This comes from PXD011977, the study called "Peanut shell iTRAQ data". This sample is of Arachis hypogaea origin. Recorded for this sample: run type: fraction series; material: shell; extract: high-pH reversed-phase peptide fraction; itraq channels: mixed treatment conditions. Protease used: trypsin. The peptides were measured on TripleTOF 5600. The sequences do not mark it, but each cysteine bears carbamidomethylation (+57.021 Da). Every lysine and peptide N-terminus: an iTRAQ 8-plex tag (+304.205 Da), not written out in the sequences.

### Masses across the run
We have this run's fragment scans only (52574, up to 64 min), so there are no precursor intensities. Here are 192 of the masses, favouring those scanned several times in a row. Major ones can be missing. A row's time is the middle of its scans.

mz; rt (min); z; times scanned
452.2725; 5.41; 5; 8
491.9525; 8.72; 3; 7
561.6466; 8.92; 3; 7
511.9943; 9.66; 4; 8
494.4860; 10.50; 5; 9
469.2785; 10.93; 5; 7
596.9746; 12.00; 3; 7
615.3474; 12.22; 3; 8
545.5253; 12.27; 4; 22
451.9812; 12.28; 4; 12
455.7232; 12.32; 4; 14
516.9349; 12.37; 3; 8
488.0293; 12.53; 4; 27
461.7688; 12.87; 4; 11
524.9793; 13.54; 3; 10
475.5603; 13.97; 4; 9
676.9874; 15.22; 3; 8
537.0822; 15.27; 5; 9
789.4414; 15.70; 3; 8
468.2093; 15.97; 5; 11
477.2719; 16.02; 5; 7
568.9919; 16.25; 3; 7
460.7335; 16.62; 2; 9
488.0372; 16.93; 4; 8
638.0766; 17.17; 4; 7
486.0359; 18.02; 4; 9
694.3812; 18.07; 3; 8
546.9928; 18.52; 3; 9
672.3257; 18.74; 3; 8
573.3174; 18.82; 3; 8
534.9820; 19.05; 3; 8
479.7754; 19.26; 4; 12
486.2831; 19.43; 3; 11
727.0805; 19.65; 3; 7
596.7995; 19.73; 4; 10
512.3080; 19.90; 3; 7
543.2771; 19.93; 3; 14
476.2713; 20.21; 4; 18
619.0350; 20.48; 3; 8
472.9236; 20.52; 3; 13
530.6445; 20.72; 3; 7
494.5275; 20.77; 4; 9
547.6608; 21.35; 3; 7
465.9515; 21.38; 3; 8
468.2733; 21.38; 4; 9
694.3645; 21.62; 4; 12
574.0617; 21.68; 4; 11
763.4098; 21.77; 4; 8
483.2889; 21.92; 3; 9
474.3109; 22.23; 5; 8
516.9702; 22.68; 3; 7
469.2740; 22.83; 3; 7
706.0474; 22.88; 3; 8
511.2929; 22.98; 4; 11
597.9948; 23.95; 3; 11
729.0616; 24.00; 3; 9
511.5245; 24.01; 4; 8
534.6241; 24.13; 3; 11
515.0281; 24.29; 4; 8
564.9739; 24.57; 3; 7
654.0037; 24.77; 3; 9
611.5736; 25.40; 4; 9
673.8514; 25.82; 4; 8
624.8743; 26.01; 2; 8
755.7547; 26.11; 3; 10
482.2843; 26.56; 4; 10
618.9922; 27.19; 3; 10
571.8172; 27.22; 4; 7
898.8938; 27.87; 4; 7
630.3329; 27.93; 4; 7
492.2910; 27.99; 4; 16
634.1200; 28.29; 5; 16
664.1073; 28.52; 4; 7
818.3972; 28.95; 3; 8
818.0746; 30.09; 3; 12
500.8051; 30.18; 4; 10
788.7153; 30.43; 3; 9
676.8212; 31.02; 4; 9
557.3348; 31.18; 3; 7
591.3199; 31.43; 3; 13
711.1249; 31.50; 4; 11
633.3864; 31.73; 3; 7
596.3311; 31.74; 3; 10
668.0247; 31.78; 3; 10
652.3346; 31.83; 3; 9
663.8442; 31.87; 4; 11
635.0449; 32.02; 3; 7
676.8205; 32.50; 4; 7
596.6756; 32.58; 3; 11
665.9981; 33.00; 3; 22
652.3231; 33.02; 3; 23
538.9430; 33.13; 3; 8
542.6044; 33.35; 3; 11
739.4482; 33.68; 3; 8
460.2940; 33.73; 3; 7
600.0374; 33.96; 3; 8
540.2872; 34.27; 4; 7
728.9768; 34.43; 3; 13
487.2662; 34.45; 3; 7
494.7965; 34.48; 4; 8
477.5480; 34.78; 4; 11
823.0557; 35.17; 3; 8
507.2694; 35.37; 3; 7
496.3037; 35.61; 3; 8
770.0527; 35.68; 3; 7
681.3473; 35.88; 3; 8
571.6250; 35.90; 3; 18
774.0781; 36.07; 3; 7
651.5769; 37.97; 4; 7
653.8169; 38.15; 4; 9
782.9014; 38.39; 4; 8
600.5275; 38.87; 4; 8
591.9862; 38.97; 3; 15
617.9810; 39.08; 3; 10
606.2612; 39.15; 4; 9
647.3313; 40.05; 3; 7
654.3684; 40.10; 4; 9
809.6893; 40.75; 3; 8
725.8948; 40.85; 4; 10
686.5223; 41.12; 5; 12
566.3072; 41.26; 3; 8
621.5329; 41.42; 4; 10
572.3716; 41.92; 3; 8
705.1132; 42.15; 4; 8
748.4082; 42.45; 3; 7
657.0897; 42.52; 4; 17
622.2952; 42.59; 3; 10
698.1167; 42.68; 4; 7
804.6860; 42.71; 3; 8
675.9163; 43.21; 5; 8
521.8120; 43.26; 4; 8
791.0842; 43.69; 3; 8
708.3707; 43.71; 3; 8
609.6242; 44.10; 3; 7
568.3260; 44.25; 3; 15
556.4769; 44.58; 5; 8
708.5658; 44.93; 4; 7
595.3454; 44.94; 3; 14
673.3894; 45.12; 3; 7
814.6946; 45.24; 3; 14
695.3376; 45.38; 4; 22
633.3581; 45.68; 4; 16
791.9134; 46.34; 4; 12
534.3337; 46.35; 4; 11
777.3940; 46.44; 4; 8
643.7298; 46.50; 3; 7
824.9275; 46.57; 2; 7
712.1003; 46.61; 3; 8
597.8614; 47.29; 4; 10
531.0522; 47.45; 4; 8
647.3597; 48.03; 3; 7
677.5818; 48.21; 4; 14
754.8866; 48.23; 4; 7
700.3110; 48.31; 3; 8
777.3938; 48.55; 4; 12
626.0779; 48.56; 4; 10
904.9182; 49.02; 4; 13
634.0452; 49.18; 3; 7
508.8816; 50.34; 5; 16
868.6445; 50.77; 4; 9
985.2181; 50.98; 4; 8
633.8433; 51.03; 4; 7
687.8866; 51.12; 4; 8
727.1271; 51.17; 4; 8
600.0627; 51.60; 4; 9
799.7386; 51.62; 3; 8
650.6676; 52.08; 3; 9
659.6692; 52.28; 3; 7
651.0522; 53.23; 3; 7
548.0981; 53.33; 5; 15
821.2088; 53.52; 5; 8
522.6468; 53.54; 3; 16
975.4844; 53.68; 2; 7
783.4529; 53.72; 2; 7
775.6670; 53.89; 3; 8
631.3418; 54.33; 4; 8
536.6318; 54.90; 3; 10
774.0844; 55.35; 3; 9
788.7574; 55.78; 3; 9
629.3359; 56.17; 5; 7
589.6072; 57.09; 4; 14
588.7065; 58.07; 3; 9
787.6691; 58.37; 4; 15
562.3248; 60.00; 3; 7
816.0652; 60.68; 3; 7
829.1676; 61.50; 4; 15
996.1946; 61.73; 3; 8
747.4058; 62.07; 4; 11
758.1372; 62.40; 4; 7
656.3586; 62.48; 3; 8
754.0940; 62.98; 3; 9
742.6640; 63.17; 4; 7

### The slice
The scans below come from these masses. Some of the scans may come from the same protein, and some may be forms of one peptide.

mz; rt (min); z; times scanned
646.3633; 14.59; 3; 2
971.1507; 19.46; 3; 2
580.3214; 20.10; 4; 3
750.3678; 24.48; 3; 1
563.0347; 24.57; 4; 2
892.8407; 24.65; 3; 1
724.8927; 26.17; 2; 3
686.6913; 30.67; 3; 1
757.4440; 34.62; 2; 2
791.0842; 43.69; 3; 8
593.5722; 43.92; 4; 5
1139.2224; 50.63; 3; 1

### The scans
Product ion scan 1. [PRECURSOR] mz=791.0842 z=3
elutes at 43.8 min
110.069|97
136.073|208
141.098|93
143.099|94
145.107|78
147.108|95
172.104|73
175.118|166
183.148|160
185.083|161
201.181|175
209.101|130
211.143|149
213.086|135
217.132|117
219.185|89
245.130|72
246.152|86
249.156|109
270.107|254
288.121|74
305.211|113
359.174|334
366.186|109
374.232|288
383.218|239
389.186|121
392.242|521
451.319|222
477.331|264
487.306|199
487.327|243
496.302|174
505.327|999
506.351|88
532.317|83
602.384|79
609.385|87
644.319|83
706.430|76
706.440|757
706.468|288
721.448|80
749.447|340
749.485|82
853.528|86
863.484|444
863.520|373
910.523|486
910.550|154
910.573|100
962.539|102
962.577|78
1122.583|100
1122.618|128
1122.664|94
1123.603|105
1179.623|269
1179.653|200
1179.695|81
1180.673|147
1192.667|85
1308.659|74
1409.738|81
Candidate: SLPFNVTEGPDGFPLIHAR 99%
Fragment assignments: y1 (175.118), y2 (246.152), y3 (383.218), y4 (496.302), y5 (609.385), y6 (706.440), y8 (910.523), y10 (1122.618), y11 (1179.623), y12 (1308.659), y13 (1409.738), b1 (392.242), b2 (505.327), b3 (602.384), b4 (749.447), b5 (863.484), b6 (962.577), b8 (1192.667), y3-NH3 (366.186), b2-H2O (487.327), a2 (477.331), LP-CO internal (183.148), HA internal (209.101), LP internal (211.143), PD internal (213.086), PF-CO internal (217.132), PF internal (245.130), GPD internal (270.107), TEG internal (288.121), PFN internal (359.174), immonium H (110.069), intact tag (305.211)

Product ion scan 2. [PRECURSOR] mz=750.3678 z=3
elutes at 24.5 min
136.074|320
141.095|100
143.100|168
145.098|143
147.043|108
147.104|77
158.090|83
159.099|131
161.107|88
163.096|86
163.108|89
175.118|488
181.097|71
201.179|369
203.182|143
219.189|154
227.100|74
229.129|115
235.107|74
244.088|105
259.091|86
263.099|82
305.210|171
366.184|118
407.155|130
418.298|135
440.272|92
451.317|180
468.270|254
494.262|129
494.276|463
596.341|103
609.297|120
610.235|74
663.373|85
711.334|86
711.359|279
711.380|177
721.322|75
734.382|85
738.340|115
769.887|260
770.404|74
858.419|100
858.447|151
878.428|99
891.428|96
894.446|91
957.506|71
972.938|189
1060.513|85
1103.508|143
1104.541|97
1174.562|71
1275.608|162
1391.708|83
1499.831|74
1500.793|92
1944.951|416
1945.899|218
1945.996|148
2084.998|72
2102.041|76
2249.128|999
Candidate: YQDFVTAPEREDFTAR 99%
Fragment assignments: y1 (175.118), y4 (494.276), y5 (609.297), y6 (738.340), y7 (894.446), y12 (1391.708), y13++ (769.887), y15++ (891.428), b1 (468.270), b2 (596.341), b3 (711.359), b4 (858.419), b5 (957.506), b12++ (878.428), y1-NH3 (158.090), y2-NH3 (229.129), y6-NH3 (721.322), y9-NH3 (1103.508), y10-NH3 (1174.562), y11-NH3 (1275.608), parent (2249.128), immonium Y (136.074)

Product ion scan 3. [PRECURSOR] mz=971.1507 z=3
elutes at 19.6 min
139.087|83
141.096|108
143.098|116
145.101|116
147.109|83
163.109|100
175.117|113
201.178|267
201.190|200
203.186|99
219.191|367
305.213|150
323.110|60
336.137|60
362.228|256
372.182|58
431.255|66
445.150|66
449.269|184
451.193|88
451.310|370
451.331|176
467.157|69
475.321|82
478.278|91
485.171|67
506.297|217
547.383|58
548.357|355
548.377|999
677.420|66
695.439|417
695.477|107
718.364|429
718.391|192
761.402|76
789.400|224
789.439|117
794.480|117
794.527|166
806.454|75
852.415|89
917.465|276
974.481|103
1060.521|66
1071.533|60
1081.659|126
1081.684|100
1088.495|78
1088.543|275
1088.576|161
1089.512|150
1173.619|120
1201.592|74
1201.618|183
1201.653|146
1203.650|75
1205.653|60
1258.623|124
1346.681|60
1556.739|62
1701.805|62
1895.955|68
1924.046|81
Candidate: GSGPDAQGNIGSDNQQSSLVFPK 99%
Fragment assignments: y1 (451.310), y2 (548.377), y3 (695.439), y7 (1081.659), b1 (362.228), b2 (449.269), b3 (506.297), b5 (718.364), b6 (789.400), b7 (917.465), b8 (974.481), b9 (1088.543), b10 (1201.618), b11 (1258.623), y18-H2O++ (1088.576), b2-H2O (431.255), b14-H2O (1556.739), a10 (1173.619), intact tag (305.213)

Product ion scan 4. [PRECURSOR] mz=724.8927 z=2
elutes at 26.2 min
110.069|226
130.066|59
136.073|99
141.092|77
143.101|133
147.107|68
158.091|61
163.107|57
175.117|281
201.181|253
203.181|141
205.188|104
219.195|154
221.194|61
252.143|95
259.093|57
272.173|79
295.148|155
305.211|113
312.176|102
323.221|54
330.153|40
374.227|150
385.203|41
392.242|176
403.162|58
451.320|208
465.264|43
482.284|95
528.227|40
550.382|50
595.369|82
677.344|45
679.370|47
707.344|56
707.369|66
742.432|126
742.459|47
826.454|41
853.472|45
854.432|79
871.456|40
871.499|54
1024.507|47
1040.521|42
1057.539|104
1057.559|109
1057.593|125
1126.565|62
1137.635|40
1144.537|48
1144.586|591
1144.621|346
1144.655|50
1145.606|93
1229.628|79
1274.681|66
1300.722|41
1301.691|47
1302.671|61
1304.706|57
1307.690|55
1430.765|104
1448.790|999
Candidate: SWEFLGLHR 99%
Fragment assignments: y1 (175.117), y2 (312.176), y4 (482.284), y5 (595.369), y6 (742.432), y8 (1057.559), b1 (392.242), b3 (707.369), b4 (854.432), b7 (1137.635), b8 (1274.681), y1-NH3 (158.091), y2-NH3 (295.148), y4-NH3 (465.264), y7-H2O (853.472), y8-NH3 (1040.521), a3 (679.370), parent (1448.790), immonium H (110.069), intact tag (305.211)

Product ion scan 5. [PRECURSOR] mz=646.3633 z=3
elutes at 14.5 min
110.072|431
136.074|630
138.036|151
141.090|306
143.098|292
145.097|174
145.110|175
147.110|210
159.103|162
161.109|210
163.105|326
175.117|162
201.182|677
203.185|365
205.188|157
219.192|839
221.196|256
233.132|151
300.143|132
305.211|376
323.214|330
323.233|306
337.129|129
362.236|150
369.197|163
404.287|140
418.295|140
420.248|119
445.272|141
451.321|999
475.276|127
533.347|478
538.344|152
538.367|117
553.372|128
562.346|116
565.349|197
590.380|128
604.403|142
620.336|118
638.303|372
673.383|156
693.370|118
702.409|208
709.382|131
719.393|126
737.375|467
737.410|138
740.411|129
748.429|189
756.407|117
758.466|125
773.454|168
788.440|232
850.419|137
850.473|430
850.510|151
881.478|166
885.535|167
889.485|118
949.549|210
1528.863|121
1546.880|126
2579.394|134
Candidate: GM[Oxidation]EVLVAQSYSK via the M+1 peak 95%
Fragment assignments: y1 (451.321), y2 (538.344), y4 (788.440), b1 (362.236), b3 (638.303), b4 (737.375), b5 (850.473), b6 (949.549), b2-CH4SO (445.272), b4-CH4SO (673.383), b6-CH4SO (885.535), a4 (709.382), immonium Y (136.074), intact tag (305.211)

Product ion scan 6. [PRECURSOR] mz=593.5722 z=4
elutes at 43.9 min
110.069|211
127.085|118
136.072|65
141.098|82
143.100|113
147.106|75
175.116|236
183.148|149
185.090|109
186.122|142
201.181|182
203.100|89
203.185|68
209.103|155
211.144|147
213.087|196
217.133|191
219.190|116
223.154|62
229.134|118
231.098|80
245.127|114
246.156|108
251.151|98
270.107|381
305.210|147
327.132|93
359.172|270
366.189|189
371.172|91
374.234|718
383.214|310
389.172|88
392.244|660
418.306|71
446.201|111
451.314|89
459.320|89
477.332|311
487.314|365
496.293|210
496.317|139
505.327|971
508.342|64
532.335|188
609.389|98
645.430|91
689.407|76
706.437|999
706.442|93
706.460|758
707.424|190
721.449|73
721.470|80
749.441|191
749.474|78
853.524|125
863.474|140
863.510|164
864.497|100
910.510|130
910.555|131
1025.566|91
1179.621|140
The same neutral mass as scan 1, at another charge and at about the same time. Shared peaks include scan 1's y1, y2, y3, y4, y5, y6, y8 and y11.
Candidate: SLPFNVTEGPDGFPLIHAR 99%
Fragment assignments: y1 (175.116), y2 (246.156), y3 (383.214), y4 (496.293), y5 (609.389), y6 (706.437), y8 (910.510), y9 (1025.566), y11 (1179.621), b1 (392.244), b2 (505.327), b4 (749.441), y2-NH3 (229.134), y3-NH3 (366.189), y6-NH3 (689.407), b2-H2O (487.314), a2 (477.332), a4 (721.449), LP-CO internal (183.148), PD-CO internal (185.090), TE-CO internal (203.100), HA internal (209.103), LP internal (211.144), PD internal (213.087), PF-CO internal (217.133), IH-CO internal (223.154), TE internal (231.098), PF internal (245.127), IH internal (251.151), GPD internal (270.107), PFN internal (359.172), immonium H (110.069), intact tag (305.210)

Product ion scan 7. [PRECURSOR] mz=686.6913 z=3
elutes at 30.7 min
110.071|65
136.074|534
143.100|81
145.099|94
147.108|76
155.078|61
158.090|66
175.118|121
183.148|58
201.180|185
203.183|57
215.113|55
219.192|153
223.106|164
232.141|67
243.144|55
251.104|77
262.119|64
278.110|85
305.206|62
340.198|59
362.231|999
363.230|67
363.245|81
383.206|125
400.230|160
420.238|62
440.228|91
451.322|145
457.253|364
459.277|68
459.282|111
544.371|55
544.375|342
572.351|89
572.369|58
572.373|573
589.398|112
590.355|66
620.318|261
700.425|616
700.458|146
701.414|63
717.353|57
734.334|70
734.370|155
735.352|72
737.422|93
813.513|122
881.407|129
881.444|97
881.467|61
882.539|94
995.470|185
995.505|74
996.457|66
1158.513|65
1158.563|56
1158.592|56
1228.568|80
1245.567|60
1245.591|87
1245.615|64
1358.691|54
Candidate: GPIQISYNFNYGPAGR 99%
Fragment assignments: y1 (175.118), y2 (232.141), y4 (400.230), y5 (457.253), y6 (620.318), y7 (734.370), y9 (995.470), y10 (1158.513), y11 (1245.567), b1 (362.231), b2 (459.282), b3 (572.373), b4 (700.425), b5 (813.513), y1-NH3 (158.090), y2-NH3 (215.113), y4-NH3 (383.206), y5-NH3 (440.228), y13-NH3++ (735.352), b6-H2O (882.539), a3 (544.375), SY-CO internal (223.106), SY internal (251.104), NF internal (262.119), immonium Y (136.074)

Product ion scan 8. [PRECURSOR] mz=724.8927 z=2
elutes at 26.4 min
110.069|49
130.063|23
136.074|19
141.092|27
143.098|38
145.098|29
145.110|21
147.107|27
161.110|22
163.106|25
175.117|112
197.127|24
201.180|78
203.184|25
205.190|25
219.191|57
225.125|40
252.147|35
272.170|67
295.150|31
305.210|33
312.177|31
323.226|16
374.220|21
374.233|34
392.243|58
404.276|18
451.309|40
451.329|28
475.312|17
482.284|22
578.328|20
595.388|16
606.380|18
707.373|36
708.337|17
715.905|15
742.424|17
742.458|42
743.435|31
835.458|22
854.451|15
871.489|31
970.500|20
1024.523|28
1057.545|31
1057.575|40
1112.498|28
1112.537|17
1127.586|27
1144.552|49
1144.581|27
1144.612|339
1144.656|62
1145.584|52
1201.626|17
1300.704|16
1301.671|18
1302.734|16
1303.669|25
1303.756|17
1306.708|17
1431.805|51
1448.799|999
Same precursor as scan 4 and at about the same time. Recurring here: that scan's b1, b3, b4, y1, y2, y4, y6 and y8.
Candidate: SWEFLGLHR 99%
Fragment assignments: y1 (175.117), y2 (312.177), y4 (482.284), y6 (742.424), y7 (871.489), y8 (1057.545), b1 (392.243), b2 (578.328), b3 (707.373), b4 (854.451), b6 (1024.523), y2-NH3 (295.150), parent-H2O++ (715.905), parent (1448.799), immonium H (110.069), intact tag (305.210)

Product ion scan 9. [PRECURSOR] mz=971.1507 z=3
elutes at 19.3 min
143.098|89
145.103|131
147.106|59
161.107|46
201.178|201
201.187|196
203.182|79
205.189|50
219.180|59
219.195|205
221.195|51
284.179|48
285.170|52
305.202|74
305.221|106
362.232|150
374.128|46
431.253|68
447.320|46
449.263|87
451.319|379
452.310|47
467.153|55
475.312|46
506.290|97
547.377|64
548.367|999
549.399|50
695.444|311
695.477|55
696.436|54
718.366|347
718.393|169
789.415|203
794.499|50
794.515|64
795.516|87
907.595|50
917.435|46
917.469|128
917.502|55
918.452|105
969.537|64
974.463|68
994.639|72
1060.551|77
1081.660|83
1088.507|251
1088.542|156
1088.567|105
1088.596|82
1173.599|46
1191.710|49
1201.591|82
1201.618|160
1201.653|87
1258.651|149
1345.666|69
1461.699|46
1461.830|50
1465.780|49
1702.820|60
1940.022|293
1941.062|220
The same precursor as scan 3 and at about the same time. Shared peaks include scan 3's b6, b7, b9, b10, y1, y2, y3 and y7.
Candidate: GSGPDAQGNIGSDNQQSSLVFPK 99%
Fragment assignments: y1 (451.319), y2 (548.367), y3 (695.444), y4 (794.515), y5 (907.595), y6 (994.639), y7 (1081.660), y15++ (969.537), b1 (362.232), b2 (449.263), b3 (506.290), b5 (718.366), b6 (789.415), b7 (917.469), b9 (1088.542), b10 (1201.618), b11 (1258.651), b12 (1345.666), b15 (1702.820), y8-H2O (1191.710), y18-H2O++ (1088.567), b2-H2O (431.253)

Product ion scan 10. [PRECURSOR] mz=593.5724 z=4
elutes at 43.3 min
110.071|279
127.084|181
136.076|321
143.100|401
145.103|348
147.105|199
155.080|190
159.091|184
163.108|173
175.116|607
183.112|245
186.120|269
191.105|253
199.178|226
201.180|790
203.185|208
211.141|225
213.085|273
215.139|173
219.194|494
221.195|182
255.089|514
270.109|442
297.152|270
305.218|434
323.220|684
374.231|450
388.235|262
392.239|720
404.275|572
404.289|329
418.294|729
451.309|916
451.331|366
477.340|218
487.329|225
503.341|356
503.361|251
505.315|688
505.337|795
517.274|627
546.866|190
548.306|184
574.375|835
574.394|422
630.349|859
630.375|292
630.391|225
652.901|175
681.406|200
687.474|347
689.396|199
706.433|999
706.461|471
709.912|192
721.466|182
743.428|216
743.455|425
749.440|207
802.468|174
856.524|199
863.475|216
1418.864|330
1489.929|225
Same precursor as scan 6. Shared peaks include that scan's b1, b2, b4, y1 and y6.
Candidate: SLPFNVTEGPDGFPLIHAR 90%
Fragment assignments: y1 (175.116), y6 (706.433), b1 (392.239), b2 (505.315), b4 (749.440), b5 (863.475), y6-NH3 (689.396), a3 (574.375), immonium H (110.071)

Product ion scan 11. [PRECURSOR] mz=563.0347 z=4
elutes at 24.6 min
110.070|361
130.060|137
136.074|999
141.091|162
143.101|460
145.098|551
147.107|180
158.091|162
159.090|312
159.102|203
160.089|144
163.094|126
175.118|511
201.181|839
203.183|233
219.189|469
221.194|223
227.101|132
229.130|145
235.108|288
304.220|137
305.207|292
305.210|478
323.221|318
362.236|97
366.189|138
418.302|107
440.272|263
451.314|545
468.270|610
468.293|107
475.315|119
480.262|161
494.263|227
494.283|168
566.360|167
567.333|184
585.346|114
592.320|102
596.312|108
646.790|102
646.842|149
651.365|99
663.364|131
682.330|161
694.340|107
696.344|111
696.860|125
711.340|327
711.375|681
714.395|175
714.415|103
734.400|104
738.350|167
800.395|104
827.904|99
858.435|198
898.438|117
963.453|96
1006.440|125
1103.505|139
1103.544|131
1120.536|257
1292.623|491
The same neutral mass as scan 2, in a different charge state and at about the same time. The peaks in common include scan 2's b1, b3, b4, y1, y4 and y6.
Candidate: YQDFVTAPEREDFTAR 99%
Fragment assignments: y1 (175.118), y4 (494.263), y6 (738.350), y9 (1120.536), y11 (1292.623), y12++ (696.344), b1 (468.270), b3 (711.375), b4 (858.435), y1-NH3 (158.091), y2-NH3 (229.130), y8-NH3 (1006.440), y9-NH3 (1103.505), b3-NH3 (694.340), immonium Y (136.074), intact tag (305.210)

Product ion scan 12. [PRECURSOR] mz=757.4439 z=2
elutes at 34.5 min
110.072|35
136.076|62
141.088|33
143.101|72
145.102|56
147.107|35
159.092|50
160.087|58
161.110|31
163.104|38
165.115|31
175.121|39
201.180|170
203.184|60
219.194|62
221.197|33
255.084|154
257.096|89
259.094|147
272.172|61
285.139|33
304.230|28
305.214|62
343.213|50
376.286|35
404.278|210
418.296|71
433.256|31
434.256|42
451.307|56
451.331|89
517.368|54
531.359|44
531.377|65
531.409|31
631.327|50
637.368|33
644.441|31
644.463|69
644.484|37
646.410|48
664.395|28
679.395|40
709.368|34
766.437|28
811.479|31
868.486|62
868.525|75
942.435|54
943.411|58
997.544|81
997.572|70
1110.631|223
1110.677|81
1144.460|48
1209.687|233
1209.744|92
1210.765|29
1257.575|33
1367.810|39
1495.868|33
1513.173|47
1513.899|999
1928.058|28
Candidate: VLEGLNQLAPR 99%
Fragment assignments: y1 (175.121), y2 (272.172), y3 (343.213), y7 (811.479), y9 (997.544), y10 (1110.631), b1 (404.278), b2 (517.368), b3 (646.410), a1 (376.286), parent (1513.899), intact tag (305.214)

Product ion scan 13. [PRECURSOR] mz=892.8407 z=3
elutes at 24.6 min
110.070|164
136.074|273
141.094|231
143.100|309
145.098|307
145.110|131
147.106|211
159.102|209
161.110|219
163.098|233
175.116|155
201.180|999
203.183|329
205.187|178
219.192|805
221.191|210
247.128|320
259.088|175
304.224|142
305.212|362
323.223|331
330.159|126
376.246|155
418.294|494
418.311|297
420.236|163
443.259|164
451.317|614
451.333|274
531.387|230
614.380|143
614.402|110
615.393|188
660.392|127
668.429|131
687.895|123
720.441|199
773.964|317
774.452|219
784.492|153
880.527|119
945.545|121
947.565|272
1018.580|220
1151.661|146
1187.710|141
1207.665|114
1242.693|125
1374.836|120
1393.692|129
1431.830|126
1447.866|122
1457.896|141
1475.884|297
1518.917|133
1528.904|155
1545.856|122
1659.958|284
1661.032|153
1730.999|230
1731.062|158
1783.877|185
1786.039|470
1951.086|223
Candidate: LRLFHETTATALAYGIYK 80%
Fragment assignments: y1 (451.317), y2 (614.380), y4 (784.492), y6 (1018.580), y10++ (687.895), b1 (418.294), b11 (1545.856), immonium H (110.070), immonium Y (136.074), intact tag (305.212)

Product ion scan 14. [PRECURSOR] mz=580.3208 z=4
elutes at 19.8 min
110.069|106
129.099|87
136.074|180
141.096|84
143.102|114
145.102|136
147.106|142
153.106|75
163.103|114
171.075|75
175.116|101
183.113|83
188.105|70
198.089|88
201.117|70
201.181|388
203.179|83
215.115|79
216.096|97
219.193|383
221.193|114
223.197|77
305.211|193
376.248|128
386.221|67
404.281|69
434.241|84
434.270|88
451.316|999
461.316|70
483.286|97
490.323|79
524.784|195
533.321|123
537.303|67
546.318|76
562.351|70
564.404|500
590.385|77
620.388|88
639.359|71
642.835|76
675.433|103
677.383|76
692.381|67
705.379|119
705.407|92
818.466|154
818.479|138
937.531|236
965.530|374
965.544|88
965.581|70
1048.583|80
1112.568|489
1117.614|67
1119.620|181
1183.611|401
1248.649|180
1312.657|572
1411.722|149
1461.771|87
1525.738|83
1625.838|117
Candidate: RDELFM[Oxidation]AEVNTQLK 99%
Fragment assignments: y1 (451.316), y2 (564.404), y9++ (677.383), b1 (461.316), b3 (705.379), b4 (818.466), b5 (965.530), b6 (1112.568), b7 (1183.611), b8 (1312.657), b9 (1411.722), b10 (1525.738), y3-NH3 (675.433), b8-CH4SO (1248.649), b10-CH4SO (1461.771), NT-H2O internal (198.089), NT internal (216.096), intact tag (305.211)

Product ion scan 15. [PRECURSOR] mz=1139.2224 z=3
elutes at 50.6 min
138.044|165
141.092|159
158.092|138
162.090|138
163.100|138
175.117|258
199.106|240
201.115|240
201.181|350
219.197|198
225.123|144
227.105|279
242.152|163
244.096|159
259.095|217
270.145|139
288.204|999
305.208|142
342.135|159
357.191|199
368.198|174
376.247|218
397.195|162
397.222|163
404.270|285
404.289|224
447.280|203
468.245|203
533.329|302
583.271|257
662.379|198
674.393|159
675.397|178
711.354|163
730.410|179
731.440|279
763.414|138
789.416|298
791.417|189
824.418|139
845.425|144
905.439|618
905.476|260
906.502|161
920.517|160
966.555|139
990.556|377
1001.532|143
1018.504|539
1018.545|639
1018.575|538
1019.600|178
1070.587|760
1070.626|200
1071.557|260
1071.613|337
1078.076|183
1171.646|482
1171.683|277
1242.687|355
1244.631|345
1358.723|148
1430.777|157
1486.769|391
Candidate: VEEENLPELQDQLSGSTATPLADSIADLR 99%
Fragment assignments: y1 (175.117), y2 (288.204), y6 (674.393), y7 (789.416), y10 (1070.587), y11 (1171.646), y12 (1242.687), y14 (1430.777), b1 (404.289), b2 (533.329), b3 (662.379), b4 (791.417), b5 (905.439), b6 (1018.545), b8 (1244.631), y1-NH3 (158.092), y21-NH3++ (1078.076), b6-NH3 (1001.532), a6 (990.556), ATP internal (270.145)

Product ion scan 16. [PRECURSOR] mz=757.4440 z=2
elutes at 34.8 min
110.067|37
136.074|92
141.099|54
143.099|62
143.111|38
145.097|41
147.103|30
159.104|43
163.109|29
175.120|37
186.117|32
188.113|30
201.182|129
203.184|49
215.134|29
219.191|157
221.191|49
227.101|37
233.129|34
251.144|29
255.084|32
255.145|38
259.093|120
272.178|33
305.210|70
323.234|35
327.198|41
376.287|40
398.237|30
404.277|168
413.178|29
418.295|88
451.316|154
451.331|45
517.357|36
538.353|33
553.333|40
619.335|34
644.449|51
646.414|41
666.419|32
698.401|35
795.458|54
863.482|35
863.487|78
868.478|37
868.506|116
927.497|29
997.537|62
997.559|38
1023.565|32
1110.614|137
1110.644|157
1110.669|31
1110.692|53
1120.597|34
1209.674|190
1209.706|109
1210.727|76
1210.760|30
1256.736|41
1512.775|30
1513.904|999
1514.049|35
The same precursor as scan 12 and at about the same time. Shared peaks include that scan's b1, b2, b3, y1, y9 and y10.
Candidate: VLEGLNQLAPR 85%; VLEM[Oxidation]RNK 15%
The evidence is split between these peptides.
Fragment assignments, taking the likeliest candidate: y1 (175.120), y6 (698.401), y8 (868.506), y9 (997.537), y10 (1110.614), b1 (404.277), b2 (517.357), b3 (646.414), y2-NH3 (255.145), a1 (376.287), parent (1513.904), intact tag (305.210)

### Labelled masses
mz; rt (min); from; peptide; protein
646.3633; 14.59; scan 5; GM[Oxidation]EVLVAQSYSK via the M+1 peak; Aspartate aminotransferase (A0A445CWF5)
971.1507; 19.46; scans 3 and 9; GSGPDAQGNIGSDNQQSSLVFPK; Heat shock 70 kDa protein (A0A444XCH2)
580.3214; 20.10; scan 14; RDELFM[Oxidation]AEVNTQLK; Mitochondrial outer membrane protein porin (A0A444X7Z4)
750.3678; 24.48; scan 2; YQDFVTAPEREDFTAR; Heat shock 70 kDa protein (A0A444XCH2)
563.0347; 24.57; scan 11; YQDFVTAPEREDFTAR; Heat shock 70 kDa protein (A0A444XCH2)
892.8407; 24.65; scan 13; LRLFHETTATALAYGIYK (uncertain); Heat shock 70 kDa protein (A0A444XCH2), if the peptide is right
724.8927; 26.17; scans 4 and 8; SWEFLGLHR; Subtilisin-like protease (A0A444ZQI7)
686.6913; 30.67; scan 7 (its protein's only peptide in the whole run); GPIQISYNFNYGPAGR; chitinase (A0A445EUL2) (rests on one peptide)
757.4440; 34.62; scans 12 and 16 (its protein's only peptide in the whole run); VLEGLNQLAPR; HECT-type E3 ubiquitin transferase (A0A445E3E8) (rests on one peptide)
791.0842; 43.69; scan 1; SLPFNVTEGPDGFPLIHAR; Heat shock 70 kDa protein (A0A444XCH2)
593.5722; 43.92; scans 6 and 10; SLPFNVTEGPDGFPLIHAR; Heat shock 70 kDa protein (A0A444XCH2)
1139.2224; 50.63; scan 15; VEEENLPELQDQLSGSTATPLADSIADLR; C2H2-type domain-containing protein (A0A444ZS37)

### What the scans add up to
- Scans 1, 2, 3, 6, 9, 10 and 11: 3 peptides of Heat shock 70 kDa protein (Ahy_B09g094800, A0A444XCH2). These scans cover residues 86-104, 405-427 and 642-657 of its 843 residues. Scan 13 may belong here too.